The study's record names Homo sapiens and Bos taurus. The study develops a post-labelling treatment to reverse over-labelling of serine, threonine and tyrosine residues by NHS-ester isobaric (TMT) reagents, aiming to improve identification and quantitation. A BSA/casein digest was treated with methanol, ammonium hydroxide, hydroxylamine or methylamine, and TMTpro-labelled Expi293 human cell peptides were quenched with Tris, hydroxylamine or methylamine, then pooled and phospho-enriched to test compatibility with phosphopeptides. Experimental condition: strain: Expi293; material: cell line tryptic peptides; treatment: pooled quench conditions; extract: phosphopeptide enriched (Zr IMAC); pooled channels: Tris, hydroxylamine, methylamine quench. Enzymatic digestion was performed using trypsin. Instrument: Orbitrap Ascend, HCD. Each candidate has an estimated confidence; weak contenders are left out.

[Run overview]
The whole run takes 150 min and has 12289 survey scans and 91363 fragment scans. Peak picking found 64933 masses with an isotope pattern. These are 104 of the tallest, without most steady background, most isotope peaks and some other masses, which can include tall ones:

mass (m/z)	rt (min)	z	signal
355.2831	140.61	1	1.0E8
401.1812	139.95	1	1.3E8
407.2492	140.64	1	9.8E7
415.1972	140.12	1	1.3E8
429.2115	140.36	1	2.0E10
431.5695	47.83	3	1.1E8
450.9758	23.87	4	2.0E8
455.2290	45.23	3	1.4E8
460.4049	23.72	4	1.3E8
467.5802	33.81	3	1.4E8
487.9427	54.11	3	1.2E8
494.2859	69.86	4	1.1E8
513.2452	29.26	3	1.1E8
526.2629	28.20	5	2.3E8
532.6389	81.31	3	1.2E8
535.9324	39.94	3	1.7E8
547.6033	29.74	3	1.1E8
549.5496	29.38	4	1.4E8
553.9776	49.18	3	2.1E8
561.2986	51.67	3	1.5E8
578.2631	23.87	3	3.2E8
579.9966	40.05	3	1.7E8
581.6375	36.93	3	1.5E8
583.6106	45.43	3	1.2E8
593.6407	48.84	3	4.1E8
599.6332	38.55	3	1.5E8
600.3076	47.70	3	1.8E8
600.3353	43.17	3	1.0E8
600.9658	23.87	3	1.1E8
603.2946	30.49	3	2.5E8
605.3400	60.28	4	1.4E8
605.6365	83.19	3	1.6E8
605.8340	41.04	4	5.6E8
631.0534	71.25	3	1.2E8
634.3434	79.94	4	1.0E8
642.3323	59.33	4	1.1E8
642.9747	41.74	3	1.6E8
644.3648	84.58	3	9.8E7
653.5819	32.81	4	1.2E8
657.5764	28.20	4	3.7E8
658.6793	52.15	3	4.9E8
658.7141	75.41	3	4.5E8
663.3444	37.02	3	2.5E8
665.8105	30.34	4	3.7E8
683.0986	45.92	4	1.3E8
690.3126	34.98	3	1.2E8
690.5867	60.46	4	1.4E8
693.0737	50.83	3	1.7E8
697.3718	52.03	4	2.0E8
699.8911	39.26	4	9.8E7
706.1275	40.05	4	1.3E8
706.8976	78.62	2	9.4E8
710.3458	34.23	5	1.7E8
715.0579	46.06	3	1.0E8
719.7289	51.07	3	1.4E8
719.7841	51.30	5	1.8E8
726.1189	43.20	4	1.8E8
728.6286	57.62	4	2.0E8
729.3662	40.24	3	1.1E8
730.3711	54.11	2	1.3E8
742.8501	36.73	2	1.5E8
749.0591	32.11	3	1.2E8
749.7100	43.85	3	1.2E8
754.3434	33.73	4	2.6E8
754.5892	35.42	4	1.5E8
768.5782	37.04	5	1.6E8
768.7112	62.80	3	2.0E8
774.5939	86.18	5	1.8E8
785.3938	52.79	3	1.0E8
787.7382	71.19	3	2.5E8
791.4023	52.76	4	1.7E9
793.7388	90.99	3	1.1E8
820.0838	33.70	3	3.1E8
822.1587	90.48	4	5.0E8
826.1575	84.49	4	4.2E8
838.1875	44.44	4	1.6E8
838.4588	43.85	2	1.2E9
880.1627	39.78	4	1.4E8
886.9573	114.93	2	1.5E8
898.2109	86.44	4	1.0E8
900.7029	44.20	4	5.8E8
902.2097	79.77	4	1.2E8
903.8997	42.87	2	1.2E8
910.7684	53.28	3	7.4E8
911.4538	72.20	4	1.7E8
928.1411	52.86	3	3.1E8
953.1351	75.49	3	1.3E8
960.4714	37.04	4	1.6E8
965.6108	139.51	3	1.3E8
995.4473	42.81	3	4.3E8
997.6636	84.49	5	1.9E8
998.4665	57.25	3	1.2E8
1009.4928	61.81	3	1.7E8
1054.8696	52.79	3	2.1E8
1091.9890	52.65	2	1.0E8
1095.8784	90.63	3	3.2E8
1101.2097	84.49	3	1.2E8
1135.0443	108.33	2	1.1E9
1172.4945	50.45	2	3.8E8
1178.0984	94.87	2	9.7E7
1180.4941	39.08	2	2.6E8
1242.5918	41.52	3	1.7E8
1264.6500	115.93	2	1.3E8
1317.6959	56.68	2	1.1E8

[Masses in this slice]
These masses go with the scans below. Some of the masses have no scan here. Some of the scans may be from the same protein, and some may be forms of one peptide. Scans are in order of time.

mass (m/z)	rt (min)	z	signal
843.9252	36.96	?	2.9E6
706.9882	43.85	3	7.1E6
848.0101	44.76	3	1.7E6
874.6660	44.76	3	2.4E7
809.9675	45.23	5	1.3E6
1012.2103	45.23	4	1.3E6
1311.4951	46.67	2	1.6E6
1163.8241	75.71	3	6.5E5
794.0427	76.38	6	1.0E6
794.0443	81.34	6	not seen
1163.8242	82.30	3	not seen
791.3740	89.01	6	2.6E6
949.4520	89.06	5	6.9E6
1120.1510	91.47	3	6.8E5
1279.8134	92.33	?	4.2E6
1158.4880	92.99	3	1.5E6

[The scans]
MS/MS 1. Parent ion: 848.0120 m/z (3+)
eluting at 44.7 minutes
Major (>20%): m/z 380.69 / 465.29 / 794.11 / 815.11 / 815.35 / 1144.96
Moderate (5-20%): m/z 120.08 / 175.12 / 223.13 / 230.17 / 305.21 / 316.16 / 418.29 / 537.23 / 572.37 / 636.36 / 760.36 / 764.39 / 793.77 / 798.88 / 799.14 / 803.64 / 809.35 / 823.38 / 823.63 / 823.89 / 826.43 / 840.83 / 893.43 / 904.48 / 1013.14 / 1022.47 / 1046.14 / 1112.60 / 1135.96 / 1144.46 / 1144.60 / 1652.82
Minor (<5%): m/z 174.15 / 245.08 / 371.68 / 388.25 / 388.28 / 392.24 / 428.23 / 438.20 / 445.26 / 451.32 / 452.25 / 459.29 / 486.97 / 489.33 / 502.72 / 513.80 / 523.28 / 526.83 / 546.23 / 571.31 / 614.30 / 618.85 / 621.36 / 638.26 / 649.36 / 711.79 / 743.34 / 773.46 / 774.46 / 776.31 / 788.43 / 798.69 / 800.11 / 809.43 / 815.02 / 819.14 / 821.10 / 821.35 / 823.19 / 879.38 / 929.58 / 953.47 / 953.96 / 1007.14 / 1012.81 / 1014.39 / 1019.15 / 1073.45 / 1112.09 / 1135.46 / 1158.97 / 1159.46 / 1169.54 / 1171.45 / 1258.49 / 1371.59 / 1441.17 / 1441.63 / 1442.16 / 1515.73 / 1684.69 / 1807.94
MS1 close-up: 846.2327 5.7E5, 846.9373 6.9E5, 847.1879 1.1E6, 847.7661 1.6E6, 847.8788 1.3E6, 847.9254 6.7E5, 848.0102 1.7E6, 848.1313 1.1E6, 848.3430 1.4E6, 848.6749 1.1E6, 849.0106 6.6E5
Assigned peaks: y_1 = 175.12, y_4 = 445.26, y_4++ = 223.13, y_6++ = 316.16, y_7 = 760.36, y_7++ = 380.69, y_8++ = 438.20, y_9++ = 502.72, b_1 = 418.29, b_2 = 489.33, b_3 = 649.36, b_4 = 764.39, b_5 = 893.43, b_6 = 1022.47, b_7 = 1169.54, b_9 = 1371.59, y_4-NH3 = 428.23, y_6-NH3 = 614.30, y_7-NH3 = 743.34, y_7-H2O++ = 371.68, y_10-H3PO4 = 1073.45, y_10-H3PO4++ = 537.23, y_12-H3PO4++ = 638.26, y_13-H3PO4++ = 711.79, y_14-H3PO4++ = 776.31, y_15-H3PO4++ = 840.83, b_12-H3PO4 = 1684.69, b_18-H3PO4++ = 1135.46, a_3 = 621.36, precursor-H3PO4+++ = 815.35, Imm-F = 120.08, intact tag = 305.21, b_18-H3PO4++ isotope = 1135.96
Suggested sequence: [TMTpro]-IAC[Carbamidomethyl]DEEFSDS[Phospho]EDEGEGGRR (highly likely, 95%)
Source protein: Histone deacetylase 2 (HDAC2, Q92769)

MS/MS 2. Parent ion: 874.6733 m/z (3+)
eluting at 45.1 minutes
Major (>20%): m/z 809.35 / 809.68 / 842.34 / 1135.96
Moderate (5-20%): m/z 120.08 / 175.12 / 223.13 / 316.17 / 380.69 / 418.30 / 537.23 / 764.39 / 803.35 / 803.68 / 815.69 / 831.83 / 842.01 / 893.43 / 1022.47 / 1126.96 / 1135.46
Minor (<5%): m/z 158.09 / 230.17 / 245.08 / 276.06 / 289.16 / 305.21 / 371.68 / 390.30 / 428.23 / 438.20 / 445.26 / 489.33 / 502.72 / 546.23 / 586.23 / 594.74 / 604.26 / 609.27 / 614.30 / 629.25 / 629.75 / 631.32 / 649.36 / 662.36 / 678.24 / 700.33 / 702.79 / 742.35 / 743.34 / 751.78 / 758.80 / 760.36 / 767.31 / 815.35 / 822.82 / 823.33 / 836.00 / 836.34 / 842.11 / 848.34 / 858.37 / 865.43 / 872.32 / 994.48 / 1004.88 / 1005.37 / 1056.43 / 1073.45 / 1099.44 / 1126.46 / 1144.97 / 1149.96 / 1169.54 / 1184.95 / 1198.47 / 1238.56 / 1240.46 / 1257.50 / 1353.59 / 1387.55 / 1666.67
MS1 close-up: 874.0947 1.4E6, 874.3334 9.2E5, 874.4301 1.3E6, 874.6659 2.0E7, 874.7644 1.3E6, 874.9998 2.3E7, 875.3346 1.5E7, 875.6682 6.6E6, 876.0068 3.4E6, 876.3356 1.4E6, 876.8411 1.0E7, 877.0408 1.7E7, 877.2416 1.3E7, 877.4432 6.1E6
Relative to scan 1, the neutral mass is about 79.98 Da heavier. Shared peaks include that scan's y_1, y_4, y_4++, y_6++, y_7, y_7++, y_8++ and y_9++.
Assigned peaks: y_1 = 175.12, y_4 = 445.26, y_4++ = 223.13, y_6 = 631.32, y_6++ = 316.17, y_7 = 760.36, y_7++ = 380.69, y_8++ = 438.20, y_9++ = 502.72, b_1 = 418.30, b_2 = 489.33, b_3 = 649.36, b_4 = 764.39, b_5 = 893.43, b_6 = 1022.47, b_7 = 1169.54, y_1-NH3 = 158.09, y_4-NH3 = 428.23, y_6-NH3 = 614.30, y_7-H2O = 742.35, y_7-NH3 = 743.34, y_7-H2O++ = 371.68, y_8-NH3 = 858.37, y_10-H3PO4 = 1073.45, y_10-H3PO4++ = 537.23, y_11-H3PO4++ = 594.74, y_12-H3PO4++ = 678.24, y_13-H3PO4++ = 751.78, b_8-H3PO4 = 1238.56, b_9-H3PO4 = 1353.59, a_1 = 390.30, a_5 = 865.43, a_6 = 994.48, precursor-H3PO4+++ = 842.01, Imm-F = 120.08, intact tag = 305.21, precursor-H3PO4+++ isotope = 842.34
Suggested sequence: [TMTpro]-IAC[Carbamidomethyl]DEEFS[Phospho]DS[Phospho]EDEGEGGRR (highly likely, 90%)
Source protein: Histone deacetylase 2 (HDAC2, Q92769)

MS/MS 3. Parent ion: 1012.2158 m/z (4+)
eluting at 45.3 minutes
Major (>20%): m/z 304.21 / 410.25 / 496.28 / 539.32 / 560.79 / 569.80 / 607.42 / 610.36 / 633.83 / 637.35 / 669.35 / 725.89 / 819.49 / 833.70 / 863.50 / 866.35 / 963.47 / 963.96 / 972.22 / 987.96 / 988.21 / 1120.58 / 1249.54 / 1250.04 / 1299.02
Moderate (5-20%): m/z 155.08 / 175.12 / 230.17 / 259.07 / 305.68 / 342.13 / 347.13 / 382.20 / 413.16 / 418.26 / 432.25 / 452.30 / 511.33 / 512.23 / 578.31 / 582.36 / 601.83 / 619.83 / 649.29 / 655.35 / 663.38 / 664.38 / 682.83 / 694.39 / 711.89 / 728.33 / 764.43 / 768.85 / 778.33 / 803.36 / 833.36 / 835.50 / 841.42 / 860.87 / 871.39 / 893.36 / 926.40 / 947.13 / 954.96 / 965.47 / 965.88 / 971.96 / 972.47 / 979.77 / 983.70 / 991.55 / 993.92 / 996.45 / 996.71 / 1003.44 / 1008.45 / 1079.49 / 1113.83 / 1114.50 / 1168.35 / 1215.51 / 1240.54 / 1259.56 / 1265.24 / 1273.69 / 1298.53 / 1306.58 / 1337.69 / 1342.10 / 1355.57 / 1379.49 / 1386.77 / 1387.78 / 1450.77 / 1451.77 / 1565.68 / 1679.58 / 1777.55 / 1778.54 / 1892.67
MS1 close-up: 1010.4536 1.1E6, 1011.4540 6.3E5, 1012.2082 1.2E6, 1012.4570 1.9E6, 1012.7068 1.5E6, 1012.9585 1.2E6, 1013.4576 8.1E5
Assigned peaks: y_1 = 175.12, y_2 = 607.42, y_2++ = 304.21, y_4 = 819.49, y_4++ = 410.25, y_7 = 1120.58, y_7++ = 560.79, y_9++ = 682.83, y_11++ = 768.85, y_20++ = 1298.53, b_2 = 539.32, b_3 = 610.36, b_3++ = 305.68, b_5 = 764.43, b_6 = 863.50, b_6++ = 432.25, b_7 = 991.55, b_7++ = 496.28, b_8++ = 569.80, b_9++ = 633.83, b_10 = 1337.69, b_10++ = 669.35, b_11 = 1450.77, b_11++ = 725.89, y_12-H3PO4++ = 803.36, y_13-H3PO4++ = 860.87, y_15-H3PO4++ = 993.92, y_20-H3PO4++ = 1249.54, b_10-CH4SO = 1273.69, b_11-CH4SO = 1386.77, a_2 = 511.33, a_3 = 582.36, a_6 = 835.50, int(PG) = 155.08, int(PED) = 342.13, int(M[Oxidation]QA) = 347.13, int(PGVQ) = 382.20, int(PEDA) = 413.16, int(PEDAV) = 512.23, int(PEDAVH) = 649.29, y_20-H3PO4++ isotope = 1250.04, b_11-CH4SO isotope = 1387.78, b_11 isotope = 1451.77
Suggested sequence: [TMTpro]-PHAPGVQM[Oxidation]QAIPEDAVHEDS[Phospho]GDEDGEDPDK[TMTpro]R (highly likely, 90%)
Source protein: Histone deacetylase 2 (HDAC2, Q92769)

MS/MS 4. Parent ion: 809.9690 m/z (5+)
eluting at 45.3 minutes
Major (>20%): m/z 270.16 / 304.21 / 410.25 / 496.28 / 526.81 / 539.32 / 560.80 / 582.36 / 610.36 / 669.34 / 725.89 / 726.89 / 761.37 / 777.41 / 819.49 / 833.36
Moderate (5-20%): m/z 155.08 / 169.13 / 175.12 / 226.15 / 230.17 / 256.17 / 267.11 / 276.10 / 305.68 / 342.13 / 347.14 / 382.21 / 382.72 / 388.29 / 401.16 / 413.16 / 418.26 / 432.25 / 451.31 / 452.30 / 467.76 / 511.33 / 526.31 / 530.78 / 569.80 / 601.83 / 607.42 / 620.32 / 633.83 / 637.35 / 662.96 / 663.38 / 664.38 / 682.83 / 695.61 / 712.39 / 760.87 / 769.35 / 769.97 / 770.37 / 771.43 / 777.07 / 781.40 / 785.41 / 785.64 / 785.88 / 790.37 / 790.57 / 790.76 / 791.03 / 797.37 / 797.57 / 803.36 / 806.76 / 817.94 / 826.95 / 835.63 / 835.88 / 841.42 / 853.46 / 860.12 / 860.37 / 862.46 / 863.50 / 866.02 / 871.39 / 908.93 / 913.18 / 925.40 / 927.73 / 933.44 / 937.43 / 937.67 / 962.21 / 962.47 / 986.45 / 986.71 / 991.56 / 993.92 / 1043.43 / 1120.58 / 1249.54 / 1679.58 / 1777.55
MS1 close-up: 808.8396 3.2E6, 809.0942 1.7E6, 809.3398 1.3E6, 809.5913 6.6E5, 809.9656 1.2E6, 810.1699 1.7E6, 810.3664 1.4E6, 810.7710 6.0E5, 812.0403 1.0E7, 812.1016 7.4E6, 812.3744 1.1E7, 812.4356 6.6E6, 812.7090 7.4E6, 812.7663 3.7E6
Same neutral mass as scan 3, in a different charge state and at about the same time. Shared peaks include scan 3's y_1, y_2, y_2++, y_4, y_4++, y_7, y_7++ and y_9++.
Assigned peaks: y_1 = 175.12, y_2 = 607.42, y_2++ = 304.21, y_4 = 819.49, y_4++ = 410.25, y_5++ = 467.76, y_7 = 1120.58, y_7++ = 560.80, y_9++ = 682.83, y_15+++ = 695.61, y_20+++ = 866.02, b_2 = 539.32, b_2++ = 270.16, b_3 = 610.36, b_3++ = 305.68, b_5++ = 382.72, b_6 = 863.50, b_6++ = 432.25, b_7 = 991.56, b_7++ = 496.28, b_8++ = 569.80, b_9++ = 633.83, b_10++ = 669.34, b_11++ = 725.89, y_12-H3PO4++ = 803.36, y_14-H3PO4++ = 925.40, y_15-H3PO4++ = 993.92, y_20-H3PO4++ = 1249.54, a_2 = 511.33, a_3 = 582.36, precursor-H3PO4^5 = 790.37, int(PG) = 155.08, int(HE) = 267.11, int(QM[Oxidation]) = 276.10, int(PED) = 342.13, int(M[Oxidation]QA) = 347.14, int(PGVQ) = 382.21, int(PEDA) = 413.16, precursor-H3PO4^5 isotope = 790.57
Suggested sequence: [TMTpro]-PHAPGVQM[Oxidation]QAIPEDAVHEDS[Phospho]GDEDGEDPDK[TMTpro]R (almost certain, 99%)
Source protein: Histone deacetylase 2 (HDAC2, Q92769)

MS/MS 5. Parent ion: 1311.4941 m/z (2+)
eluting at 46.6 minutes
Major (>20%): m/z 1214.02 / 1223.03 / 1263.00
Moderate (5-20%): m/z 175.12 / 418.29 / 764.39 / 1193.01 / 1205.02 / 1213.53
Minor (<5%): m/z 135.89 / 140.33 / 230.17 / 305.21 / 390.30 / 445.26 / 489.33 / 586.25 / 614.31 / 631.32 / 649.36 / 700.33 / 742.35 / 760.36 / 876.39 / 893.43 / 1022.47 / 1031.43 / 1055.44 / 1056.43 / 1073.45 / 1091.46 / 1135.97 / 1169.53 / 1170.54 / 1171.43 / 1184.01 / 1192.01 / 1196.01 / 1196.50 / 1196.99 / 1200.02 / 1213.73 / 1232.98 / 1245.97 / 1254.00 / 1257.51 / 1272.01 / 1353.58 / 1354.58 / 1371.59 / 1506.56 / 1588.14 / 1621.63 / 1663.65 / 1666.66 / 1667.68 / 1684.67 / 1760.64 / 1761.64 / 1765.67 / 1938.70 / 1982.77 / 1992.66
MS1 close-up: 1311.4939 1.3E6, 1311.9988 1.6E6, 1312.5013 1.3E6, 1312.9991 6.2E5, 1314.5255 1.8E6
The same neutral mass as scan 2, at another charge, but 2 min later. Shared peaks include that scan's b_4, b_5, b_6, b_7, y_1, y_4, y_6 and y_7.
Assigned peaks: y_1 = 175.12, y_4 = 445.26, y_6 = 631.32, y_7 = 760.36, y_10 = 1171.43, b_1 = 418.29, b_2 = 489.33, b_3 = 649.36, b_4 = 764.39, b_5 = 893.43, b_6 = 1022.47, b_7 = 1169.53, y_7-H2O = 742.35, y_10-H3PO4 = 1073.45, y_15-H3PO4 = 1760.64, b_9-H3PO4 = 1353.58, a_1 = 390.30, intact tag = 305.21, y_15-H3PO4 isotope = 1761.64
Suggested sequence: [TMTpro]-IAC[Carbamidomethyl]DEEFS[Phospho]DS[Phospho]EDEGEGGRR (almost certain, 99%)
Source protein: Histone deacetylase 2 (HDAC2, Q92769)

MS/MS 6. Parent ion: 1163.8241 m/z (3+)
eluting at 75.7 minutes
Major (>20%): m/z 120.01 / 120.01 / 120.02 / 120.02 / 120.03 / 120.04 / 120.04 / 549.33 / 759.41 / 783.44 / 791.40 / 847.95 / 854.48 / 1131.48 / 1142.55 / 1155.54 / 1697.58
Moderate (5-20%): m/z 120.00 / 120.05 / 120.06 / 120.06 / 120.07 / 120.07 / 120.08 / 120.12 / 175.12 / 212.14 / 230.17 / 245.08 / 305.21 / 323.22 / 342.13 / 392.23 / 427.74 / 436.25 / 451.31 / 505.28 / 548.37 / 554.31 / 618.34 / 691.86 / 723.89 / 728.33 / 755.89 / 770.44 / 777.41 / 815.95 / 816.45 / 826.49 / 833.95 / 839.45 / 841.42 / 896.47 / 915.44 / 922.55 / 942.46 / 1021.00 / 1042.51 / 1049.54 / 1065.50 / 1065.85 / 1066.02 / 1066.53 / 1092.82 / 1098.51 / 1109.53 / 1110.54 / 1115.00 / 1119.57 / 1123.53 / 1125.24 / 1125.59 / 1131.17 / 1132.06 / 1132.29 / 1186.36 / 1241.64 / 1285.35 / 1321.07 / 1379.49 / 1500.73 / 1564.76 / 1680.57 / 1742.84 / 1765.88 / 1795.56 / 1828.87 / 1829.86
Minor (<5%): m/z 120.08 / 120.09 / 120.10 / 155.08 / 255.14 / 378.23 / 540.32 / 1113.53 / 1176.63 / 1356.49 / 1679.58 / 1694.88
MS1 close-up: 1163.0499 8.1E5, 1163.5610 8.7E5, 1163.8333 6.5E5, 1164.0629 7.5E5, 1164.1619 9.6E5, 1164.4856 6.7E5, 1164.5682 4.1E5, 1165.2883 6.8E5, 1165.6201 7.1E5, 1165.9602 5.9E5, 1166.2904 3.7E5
Assigned peaks: y_16 = 1795.56, b_1 = 436.25, b_2 = 549.33, b_4 = 783.44, b_4++ = 392.23, b_5 = 854.48, b_5++ = 427.74, b_8++ = 554.31, b_9++ = 618.34, b_10++ = 691.86, b_11++ = 755.89, b_12++ = 791.40, b_13 = 1694.88, b_13++ = 847.95, b_14++ = 896.47, y_2-H2O = 245.08, y_11-H3PO4 = 1186.36, y_16-H3PO4 = 1697.58, b_12-NH3 = 1564.76, a_5 = 826.49, precursor-H3PO4+++ = 1131.17, int(PED) = 342.13, intact tag = 305.21
Suggested sequence: [TMTpro]-MLPHAPGVQM[Oxidation]QAIPEDAVHEDS[Phospho]GDEDGED (highly likely, 90%)
Source protein: Histone deacetylase 2 (HDAC2, Q92769)

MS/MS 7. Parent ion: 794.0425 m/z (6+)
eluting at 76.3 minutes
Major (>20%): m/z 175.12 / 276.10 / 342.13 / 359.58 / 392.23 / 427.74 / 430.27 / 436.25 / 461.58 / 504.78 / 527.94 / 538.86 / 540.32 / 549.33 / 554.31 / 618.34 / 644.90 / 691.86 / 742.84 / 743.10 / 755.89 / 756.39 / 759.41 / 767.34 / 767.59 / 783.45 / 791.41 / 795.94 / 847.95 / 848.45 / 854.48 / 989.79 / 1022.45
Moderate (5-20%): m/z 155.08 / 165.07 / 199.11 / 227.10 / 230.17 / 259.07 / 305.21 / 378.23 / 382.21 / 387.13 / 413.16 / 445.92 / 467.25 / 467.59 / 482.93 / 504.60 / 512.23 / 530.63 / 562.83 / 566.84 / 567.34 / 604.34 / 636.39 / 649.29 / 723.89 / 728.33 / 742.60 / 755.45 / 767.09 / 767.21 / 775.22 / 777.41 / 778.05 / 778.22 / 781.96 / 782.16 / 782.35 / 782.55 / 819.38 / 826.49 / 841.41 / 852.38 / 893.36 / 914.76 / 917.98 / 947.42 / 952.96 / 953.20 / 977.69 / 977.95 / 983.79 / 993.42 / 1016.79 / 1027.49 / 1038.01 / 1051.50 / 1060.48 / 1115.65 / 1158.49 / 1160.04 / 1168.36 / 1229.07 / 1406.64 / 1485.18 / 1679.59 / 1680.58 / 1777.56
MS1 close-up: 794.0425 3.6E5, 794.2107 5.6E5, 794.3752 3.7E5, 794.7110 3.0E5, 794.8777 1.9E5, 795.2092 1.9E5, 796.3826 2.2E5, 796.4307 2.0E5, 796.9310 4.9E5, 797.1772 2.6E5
Against scan 6, the neutral mass is about 1269.76 Da heavier. Recurring here: that scan's b_5, b_5++, b_8++, b_9++, b_10++, b_11++, b_12++ and b_13++.
Assigned peaks: y_1 = 175.12, y_6++ = 538.86, y_6+++ = 359.58, y_8++ = 644.90, y_8+++ = 430.27, y_11+++ = 530.63, y_24+++ = 1022.45, b_1 = 436.25, b_2 = 549.33, b_4 = 783.45, b_4++ = 392.23, b_5 = 854.48, b_5++ = 427.74, b_7++ = 504.78, b_8++ = 554.31, b_9++ = 618.34, b_10++ = 691.86, b_11++ = 755.89, b_12++ = 791.41, b_13++ = 847.95, y_8-NH3++ = 636.39, y_16-H3PO4++ = 1038.01, y_18-H3PO4++ = 1160.04, a_4 = 755.45, a_5 = 826.49, int(PG) = 155.08, int(PE-CO) = 199.11, int(PE) = 227.10, int(QM[Oxidation]) = 276.10, int(PED) = 342.13, int(PGVQ) = 382.21, int(PEDA) = 413.16, int(PEDAV) = 512.23, int(PEDAVH) = 649.29, intact tag = 305.21, b_11++ isotope = 756.39, b_13++ isotope = 848.45
Suggested sequence: [TMTpro]-MLPHAPGVQM[Oxidation]QAIPEDAVHEDS[Phospho]GDEDGEDPDK[TMTpro]RISIR (highly likely, 90%)
Source protein: Histone deacetylase 2 (HDAC2, Q92769)

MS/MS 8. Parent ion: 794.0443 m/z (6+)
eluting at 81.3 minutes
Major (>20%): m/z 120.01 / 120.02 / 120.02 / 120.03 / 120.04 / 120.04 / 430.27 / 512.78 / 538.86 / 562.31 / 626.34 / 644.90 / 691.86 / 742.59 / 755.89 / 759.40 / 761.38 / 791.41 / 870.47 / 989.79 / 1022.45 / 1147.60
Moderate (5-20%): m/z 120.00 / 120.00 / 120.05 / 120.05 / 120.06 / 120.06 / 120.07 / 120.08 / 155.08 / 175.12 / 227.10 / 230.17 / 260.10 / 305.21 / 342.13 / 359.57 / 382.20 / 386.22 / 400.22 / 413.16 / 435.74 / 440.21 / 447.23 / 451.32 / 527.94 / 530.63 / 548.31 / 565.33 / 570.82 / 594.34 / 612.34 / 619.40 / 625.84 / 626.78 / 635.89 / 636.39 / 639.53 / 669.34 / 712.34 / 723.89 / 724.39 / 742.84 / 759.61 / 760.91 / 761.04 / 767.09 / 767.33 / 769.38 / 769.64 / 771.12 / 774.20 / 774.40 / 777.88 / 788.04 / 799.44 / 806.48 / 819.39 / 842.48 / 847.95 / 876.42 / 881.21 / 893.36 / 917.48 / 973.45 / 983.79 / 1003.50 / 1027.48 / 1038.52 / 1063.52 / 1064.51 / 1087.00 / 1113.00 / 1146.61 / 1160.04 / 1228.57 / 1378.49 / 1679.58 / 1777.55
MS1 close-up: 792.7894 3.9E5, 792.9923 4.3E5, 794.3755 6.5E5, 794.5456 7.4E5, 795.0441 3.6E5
Same precursor as scan 7, but 5 min later. A modification may sit on another residue here, which would move the fragments between the two sites. The peaks in common include that scan's b_13++, y_1, y_6++, y_6+++, y_8++, y_8+++, y_11+++ and y_24+++.
Assigned peaks: y_1 = 175.12, y_6++ = 538.86, y_6+++ = 359.57, y_8++ = 644.90, y_8+++ = 430.27, y_11+++ = 530.63, y_13++ = 917.48, y_15++ = 1003.50, y_15+++ = 669.34, y_16++ = 1087.00, y_24+++ = 1022.45, b_2 = 565.33, b_4 = 799.44, b_4++ = 400.22, b_5 = 870.47, b_5++ = 435.74, b_7++ = 512.78, b_8++ = 562.31, b_9++ = 626.34, b_10++ = 691.86, b_11++ = 755.89, b_12++ = 791.41, b_13++ = 847.95, y_8-H2O++ = 635.89, y_8-NH3++ = 636.39, y_18-H3PO4++ = 1160.04, y_19-H3PO4++ = 1228.57, b_5-CH4SO = 806.48, a_5 = 842.48, int(PG) = 155.08, int(PE) = 227.10, int(QM) = 260.10, int(PED) = 342.13, int(PGVQ) = 382.20, int(PEDA) = 413.16, intact tag = 305.21
Suggested sequence: [TMTpro]-M[Oxidation]LPHAPGVQMQAIPEDAVHEDS[Phospho]GDEDGEDPDK[TMTpro]RISIR (almost certain, 99%)
Source protein: Histone deacetylase 2 (HDAC2, Q92769)

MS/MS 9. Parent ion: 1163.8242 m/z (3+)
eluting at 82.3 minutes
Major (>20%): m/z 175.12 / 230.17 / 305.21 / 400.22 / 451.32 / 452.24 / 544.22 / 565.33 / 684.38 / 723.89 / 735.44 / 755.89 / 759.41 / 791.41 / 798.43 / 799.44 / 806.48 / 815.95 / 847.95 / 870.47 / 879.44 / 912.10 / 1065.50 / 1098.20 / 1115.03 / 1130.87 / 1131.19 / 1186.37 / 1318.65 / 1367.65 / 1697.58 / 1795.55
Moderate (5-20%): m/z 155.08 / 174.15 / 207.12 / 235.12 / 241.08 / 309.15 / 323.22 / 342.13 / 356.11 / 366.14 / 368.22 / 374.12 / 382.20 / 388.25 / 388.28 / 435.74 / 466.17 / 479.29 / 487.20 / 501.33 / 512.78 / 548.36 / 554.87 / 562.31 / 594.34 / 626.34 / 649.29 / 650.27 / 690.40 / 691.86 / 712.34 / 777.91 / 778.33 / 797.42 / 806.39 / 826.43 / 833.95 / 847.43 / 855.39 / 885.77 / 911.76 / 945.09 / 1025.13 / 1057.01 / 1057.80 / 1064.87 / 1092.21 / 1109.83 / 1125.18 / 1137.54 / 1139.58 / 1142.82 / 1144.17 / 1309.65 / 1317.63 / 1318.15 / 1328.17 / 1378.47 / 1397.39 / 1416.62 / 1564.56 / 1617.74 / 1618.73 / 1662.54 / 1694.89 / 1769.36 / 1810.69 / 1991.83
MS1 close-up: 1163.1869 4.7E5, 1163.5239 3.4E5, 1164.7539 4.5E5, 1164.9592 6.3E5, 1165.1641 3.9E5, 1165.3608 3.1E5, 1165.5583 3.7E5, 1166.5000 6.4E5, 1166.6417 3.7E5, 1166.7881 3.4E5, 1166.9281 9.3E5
Same precursor as scan 6, but 7 min later. A modification may sit on another residue here, which would move the fragments between the two sites. Shared peaks include scan 6's b_10++, b_11++, b_12++, b_13, b_13++ and y_16.
Assigned peaks: y_16 = 1795.55, b_1 = 452.24, b_2 = 565.33, b_4 = 799.44, b_4++ = 400.22, b_5 = 870.47, b_5++ = 435.74, b_7++ = 512.78, b_8++ = 562.31, b_9++ = 626.34, b_10++ = 691.86, b_11++ = 755.89, b_12++ = 791.41, b_13 = 1694.89, b_13++ = 847.95, y_11-H3PO4 = 1186.37, y_16-H3PO4 = 1697.58, y_17-H3PO4 = 1810.69, b_2-CH4SO = 501.33, b_4-CH4SO = 735.44, b_5-CH4SO = 806.48, int(PED) = 342.13, int(PGVQ) = 382.20, int(PEDAVH) = 649.29, intact tag = 305.21
Suggested sequence: [TMTpro]-M[Oxidation]LPHAPGVQMQAIPEDAVHEDS[Phospho]GDEDGED (highly likely, 90%)
Source protein: Histone deacetylase 2 (HDAC2, Q92769)

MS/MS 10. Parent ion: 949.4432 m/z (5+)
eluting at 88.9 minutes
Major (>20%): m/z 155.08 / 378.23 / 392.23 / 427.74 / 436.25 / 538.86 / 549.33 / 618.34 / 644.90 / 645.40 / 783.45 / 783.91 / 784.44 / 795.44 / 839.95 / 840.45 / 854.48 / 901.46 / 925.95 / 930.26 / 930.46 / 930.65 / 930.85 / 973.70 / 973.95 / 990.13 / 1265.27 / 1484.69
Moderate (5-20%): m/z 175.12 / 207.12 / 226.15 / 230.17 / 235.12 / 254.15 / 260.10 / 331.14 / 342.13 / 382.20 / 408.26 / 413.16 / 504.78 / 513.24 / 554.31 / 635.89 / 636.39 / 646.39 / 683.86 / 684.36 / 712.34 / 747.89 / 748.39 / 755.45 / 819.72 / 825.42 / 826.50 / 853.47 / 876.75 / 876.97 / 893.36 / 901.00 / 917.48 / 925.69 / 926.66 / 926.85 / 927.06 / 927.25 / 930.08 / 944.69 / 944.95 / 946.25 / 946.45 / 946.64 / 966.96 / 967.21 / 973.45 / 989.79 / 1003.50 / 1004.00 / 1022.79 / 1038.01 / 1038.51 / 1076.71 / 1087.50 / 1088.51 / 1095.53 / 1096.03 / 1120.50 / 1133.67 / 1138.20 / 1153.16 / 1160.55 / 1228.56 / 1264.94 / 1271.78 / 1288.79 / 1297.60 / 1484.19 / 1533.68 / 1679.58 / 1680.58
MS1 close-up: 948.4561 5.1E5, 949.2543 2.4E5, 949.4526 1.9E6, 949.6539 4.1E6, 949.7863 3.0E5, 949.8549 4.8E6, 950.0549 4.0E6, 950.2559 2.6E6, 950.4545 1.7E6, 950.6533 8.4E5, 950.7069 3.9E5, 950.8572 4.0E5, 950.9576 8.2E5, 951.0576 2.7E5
Against scan 7, the neutral mass is about 16.03 Da lighter. The peaks in common include that scan's b_5, b_5++, b_7++, b_8++, b_9++, y_1, y_6++ and y_8++. Shifted by that mass, divided by the ion's charge: that scan's b_13++ to 839.95.
Assigned peaks: y_1 = 175.12, y_6 = 1076.71, y_6++ = 538.86, y_8 = 1288.79, y_8++ = 644.90, y_11++ = 795.44, y_13++ = 917.48, y_15++ = 1003.50, b_1 = 436.25, b_2 = 549.33, b_3 = 646.39, b_4 = 783.45, b_4++ = 392.23, b_5 = 854.48, b_5++ = 427.74, b_7++ = 504.78, b_8++ = 554.31, b_9++ = 618.34, b_10++ = 683.86, b_11++ = 747.89, b_13++ = 839.95, y_8-H2O++ = 635.89, y_8-NH3++ = 636.39, y_16-H3PO4++ = 1038.01, y_17-H3PO4++ = 1095.53, y_24-H3PO4++ = 1484.19, a_1 = 408.26, a_4 = 755.45, int(PG) = 155.08, int(PH-CO) = 207.12, int(PH) = 235.12, int(PGV) = 254.15, int(QM) = 260.10, int(MQA) = 331.14, int(PED) = 342.13, int(PGVQ) = 382.20, int(PEDA) = 413.16, int(PGVQM) = 513.24, y_8++ isotope = 645.40, b_11++ isotope = 748.39, b_13++ isotope = 840.45, y_15++ isotope = 1004.00, y_16-H3PO4++ isotope = 1038.51, y_17-H3PO4++ isotope = 1096.03, y_24-H3PO4++ isotope = 1484.69
Suggested sequence: [TMTpro]-MLPHAPGVQMQAIPEDAVHEDS[Phospho]GDEDGEDPDK[TMTpro]RISIR (almost certain, 99%)
Source protein: Histone deacetylase 2 (HDAC2, Q92769)

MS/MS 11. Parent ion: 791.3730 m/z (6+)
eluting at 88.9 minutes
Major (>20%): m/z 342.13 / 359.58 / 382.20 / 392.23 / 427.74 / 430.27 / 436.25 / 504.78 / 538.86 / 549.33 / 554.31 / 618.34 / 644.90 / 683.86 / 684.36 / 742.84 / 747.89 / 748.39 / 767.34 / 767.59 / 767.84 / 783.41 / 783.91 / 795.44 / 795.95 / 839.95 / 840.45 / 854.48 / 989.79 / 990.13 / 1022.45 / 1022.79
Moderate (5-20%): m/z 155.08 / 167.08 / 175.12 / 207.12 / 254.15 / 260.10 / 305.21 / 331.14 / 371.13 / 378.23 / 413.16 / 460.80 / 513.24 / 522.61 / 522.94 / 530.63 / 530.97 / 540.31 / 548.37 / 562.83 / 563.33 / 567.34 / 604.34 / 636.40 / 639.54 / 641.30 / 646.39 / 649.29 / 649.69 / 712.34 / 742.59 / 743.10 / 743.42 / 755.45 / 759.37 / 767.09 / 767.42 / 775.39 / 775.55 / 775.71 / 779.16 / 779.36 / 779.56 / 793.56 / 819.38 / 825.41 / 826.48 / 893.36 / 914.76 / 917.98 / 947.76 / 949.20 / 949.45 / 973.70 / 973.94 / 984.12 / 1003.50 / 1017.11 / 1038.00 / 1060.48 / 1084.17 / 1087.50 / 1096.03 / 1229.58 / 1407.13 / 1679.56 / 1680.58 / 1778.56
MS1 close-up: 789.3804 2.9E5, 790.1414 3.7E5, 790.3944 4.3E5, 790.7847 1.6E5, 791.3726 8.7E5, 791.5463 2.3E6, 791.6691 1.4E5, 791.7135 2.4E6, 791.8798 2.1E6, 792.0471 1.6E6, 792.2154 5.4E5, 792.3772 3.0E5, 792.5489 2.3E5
The same neutral mass as scan 10, at another charge and at about the same time. Recurring here: that scan's b_10++, b_11++, b_13++, y_1, y_6++, y_8++, y_11++ and y_15++.
Assigned peaks: y_1 = 175.12, y_6++ = 538.86, y_6+++ = 359.58, y_8++ = 644.90, y_8+++ = 430.27, y_11++ = 795.44, y_11+++ = 530.63, y_15++ = 1003.50, y_24+++ = 1022.45, b_1 = 436.25, b_2 = 549.33, b_4++ = 392.23, b_5 = 854.48, b_5++ = 427.74, b_7++ = 504.78, b_8++ = 554.31, b_9++ = 618.34, b_10++ = 683.86, b_11++ = 747.89, b_12++ = 783.41, b_13++ = 839.95, y_16-H3PO4++ = 1038.00, a_5 = 826.48, precursor^5 = 949.45, int(PG) = 155.08, int(PGV) = 254.15, int(QM) = 260.10, int(MQA) = 331.14, int(PED) = 342.13, int(PGVQ) = 382.20, int(PEDA) = 413.16, int(PGVQM) = 513.24, int(PGVQMQ) = 641.30, int(PEDAVH) = 649.29, intact tag = 305.21, y_11+++ isotope = 530.97, b_10++ isotope = 684.36, b_11++ isotope = 748.39, b_12++ isotope = 783.91, y_11++ isotope = 795.95, b_13++ isotope = 840.45, y_24+++ isotope = 1022.79
Suggested sequence: [TMTpro]-MLPHAPGVQMQAIPEDAVHEDS[Phospho]GDEDGEDPDK[TMTpro]RISIR (almost certain, 99%)
Source protein: Histone deacetylase 2 (HDAC2, Q92769)

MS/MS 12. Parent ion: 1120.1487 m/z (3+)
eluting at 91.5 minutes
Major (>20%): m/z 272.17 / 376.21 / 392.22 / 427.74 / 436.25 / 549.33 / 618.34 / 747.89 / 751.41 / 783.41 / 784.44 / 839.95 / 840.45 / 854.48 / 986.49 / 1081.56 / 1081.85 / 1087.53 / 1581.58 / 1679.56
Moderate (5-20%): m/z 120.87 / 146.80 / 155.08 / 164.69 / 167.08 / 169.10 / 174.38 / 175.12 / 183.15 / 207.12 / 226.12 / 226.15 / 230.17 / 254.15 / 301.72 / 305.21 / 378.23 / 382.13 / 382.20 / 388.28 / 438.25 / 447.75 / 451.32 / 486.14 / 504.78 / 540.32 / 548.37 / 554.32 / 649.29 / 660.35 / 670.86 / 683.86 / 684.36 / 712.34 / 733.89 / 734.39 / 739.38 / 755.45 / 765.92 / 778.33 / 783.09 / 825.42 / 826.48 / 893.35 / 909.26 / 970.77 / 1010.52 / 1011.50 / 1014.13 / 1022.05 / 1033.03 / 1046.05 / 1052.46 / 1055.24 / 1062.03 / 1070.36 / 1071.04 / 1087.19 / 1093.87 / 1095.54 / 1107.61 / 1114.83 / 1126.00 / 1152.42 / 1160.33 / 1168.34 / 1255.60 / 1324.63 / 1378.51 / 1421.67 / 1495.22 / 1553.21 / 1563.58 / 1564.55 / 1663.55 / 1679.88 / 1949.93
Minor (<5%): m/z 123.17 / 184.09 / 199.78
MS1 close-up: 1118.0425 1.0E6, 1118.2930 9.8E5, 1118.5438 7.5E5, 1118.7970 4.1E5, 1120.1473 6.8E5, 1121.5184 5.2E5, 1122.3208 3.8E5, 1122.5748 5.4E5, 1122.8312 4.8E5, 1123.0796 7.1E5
Against scan 10, the neutral mass is about 1384.76 Da lighter. Recurring here: scan 10's b_5, b_5++, b_7++, b_8++, b_9++, b_10++, b_11++ and b_13++.
Assigned peaks: b_1 = 436.25, b_2 = 549.33, b_4++ = 392.22, b_5 = 854.48, b_5++ = 427.74, b_7++ = 504.78, b_8 = 1107.61, b_8++ = 554.32, b_9++ = 618.34, b_10++ = 683.86, b_11++ = 747.89, b_12++ = 783.41, b_13++ = 839.95, b_11-NH3++ = 739.38, int(APG) = 226.12, int(PGV) = 254.15, int(PGVQ) = 382.20, int(PEDAVH) = 649.29, intact tag = 305.21, b_13++ isotope = 840.45
Suggested sequence: [TMTpro]-MLPHAPGVQMQAIPEDAVHEDS[Phospho]GDEDGE (highly likely, 90%)
Source protein: Histone deacetylase 2 (HDAC2, Q92769)

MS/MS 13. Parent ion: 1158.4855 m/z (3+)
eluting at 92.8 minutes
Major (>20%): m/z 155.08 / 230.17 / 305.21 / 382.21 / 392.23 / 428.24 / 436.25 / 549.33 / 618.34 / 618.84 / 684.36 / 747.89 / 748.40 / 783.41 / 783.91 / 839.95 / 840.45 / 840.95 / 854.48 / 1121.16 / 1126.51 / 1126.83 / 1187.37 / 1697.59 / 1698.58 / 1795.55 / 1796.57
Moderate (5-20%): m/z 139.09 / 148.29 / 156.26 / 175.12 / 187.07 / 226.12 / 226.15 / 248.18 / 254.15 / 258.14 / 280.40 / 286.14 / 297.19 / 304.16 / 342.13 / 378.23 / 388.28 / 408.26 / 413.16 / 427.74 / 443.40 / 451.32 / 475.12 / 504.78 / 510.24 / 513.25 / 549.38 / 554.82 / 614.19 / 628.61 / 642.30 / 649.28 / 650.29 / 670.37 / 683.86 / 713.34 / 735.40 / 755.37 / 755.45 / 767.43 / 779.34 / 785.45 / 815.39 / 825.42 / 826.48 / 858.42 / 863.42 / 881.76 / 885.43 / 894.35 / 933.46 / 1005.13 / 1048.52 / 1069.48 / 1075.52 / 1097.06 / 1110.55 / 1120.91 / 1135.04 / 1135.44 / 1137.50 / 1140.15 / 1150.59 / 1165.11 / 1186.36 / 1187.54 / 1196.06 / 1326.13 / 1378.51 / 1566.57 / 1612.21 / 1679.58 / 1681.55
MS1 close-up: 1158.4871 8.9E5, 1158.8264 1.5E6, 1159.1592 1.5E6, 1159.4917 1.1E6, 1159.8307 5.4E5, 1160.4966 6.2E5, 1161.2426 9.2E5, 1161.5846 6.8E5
Against scan 6, the neutral mass is about 16.02 Da lighter. Recurring here: scan 6's b_1, b_2, b_4++, b_5, b_5++ and b_9++. Moved by the same mass, divided by the ion's charge: scan 6's b_10++ to 683.86, b_11++ to 747.89, b_13++ to 839.95.
Assigned peaks: b_1 = 436.25, b_2 = 549.33, b_4++ = 392.23, b_5 = 854.48, b_5++ = 427.74, b_7++ = 504.78, b_9++ = 618.34, b_10++ = 683.86, b_11++ = 747.89, b_12++ = 783.41, b_13++ = 839.95, y_11-H3PO4 = 1186.36, y_16-H3PO4 = 1697.59, a_1 = 408.26, int(APG) = 226.12, int(PGV) = 254.15, int(DAV) = 286.14, int(PED) = 342.13, int(PGVQ) = 382.21, int(PEDA) = 413.16, int(PGVQM) = 513.25, int(PEDAVH) = 649.28, intact tag = 305.21, b_9++ isotope = 618.84, b_11++ isotope = 748.40, b_13++ isotope = 840.45, b_13++ 2nd isotope = 840.95, y_11-H3PO4 isotope = 1187.37, y_16-H3PO4 isotope = 1698.58
Suggested sequence: [TMTpro]-MLPHAPGVQMQAIPEDAVHEDS[Phospho]GDEDGED (highly likely, 90%)
Source protein: Histone deacetylase 2 (HDAC2, Q92769)

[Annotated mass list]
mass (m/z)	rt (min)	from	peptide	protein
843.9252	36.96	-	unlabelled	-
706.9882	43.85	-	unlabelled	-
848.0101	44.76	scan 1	[TMTpro]-IAC[Carbamidomethyl]DEEFSDS[Phospho]EDEGEGGRR	HDAC2
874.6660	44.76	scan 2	[TMTpro]-IAC[Carbamidomethyl]DEEFS[Phospho]DS[Phospho]EDEGEGGRR	HDAC2
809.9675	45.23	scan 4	[TMTpro]-PHAPGVQM[Oxidation]QAIPEDAVHEDS[Phospho]GDEDGEDPDK[TMTpro]R	HDAC2
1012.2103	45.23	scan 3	[TMTpro]-PHAPGVQM[Oxidation]QAIPEDAVHEDS[Phospho]GDEDGEDPDK[TMTpro]R	HDAC2
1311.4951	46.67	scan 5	[TMTpro]-IAC[Carbamidomethyl]DEEFS[Phospho]DS[Phospho]EDEGEGGRR	HDAC2
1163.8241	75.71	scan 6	[TMTpro]-MLPHAPGVQM[Oxidation]QAIPEDAVHEDS[Phospho]GDEDGED	HDAC2
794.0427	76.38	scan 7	[TMTpro]-MLPHAPGVQM[Oxidation]QAIPEDAVHEDS[Phospho]GDEDGEDPDK[TMTpro]RISIR	HDAC2
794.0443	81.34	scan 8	[TMTpro]-M[Oxidation]LPHAPGVQMQAIPEDAVHEDS[Phospho]GDEDGEDPDK[TMTpro]RISIR	HDAC2
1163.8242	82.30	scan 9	[TMTpro]-M[Oxidation]LPHAPGVQMQAIPEDAVHEDS[Phospho]GDEDGED	HDAC2
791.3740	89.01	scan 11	[TMTpro]-MLPHAPGVQMQAIPEDAVHEDS[Phospho]GDEDGEDPDK[TMTpro]RISIR	HDAC2
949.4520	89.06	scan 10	[TMTpro]-MLPHAPGVQMQAIPEDAVHEDS[Phospho]GDEDGEDPDK[TMTpro]RISIR	HDAC2
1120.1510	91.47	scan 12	[TMTpro]-MLPHAPGVQMQAIPEDAVHEDS[Phospho]GDEDGE	HDAC2
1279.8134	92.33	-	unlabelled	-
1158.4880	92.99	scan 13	[TMTpro]-MLPHAPGVQMQAIPEDAVHEDS[Phospho]GDEDGED	HDAC2

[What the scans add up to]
- Scans 1, 2, 3, 4, 5, 6, 7, 8, 9, 10, 11, 12 and 13: 5 peptides of Histone deacetylase 2 (HDAC2, Q92769). These scans cover residues 373-409 and 415-433 of its 488 residues.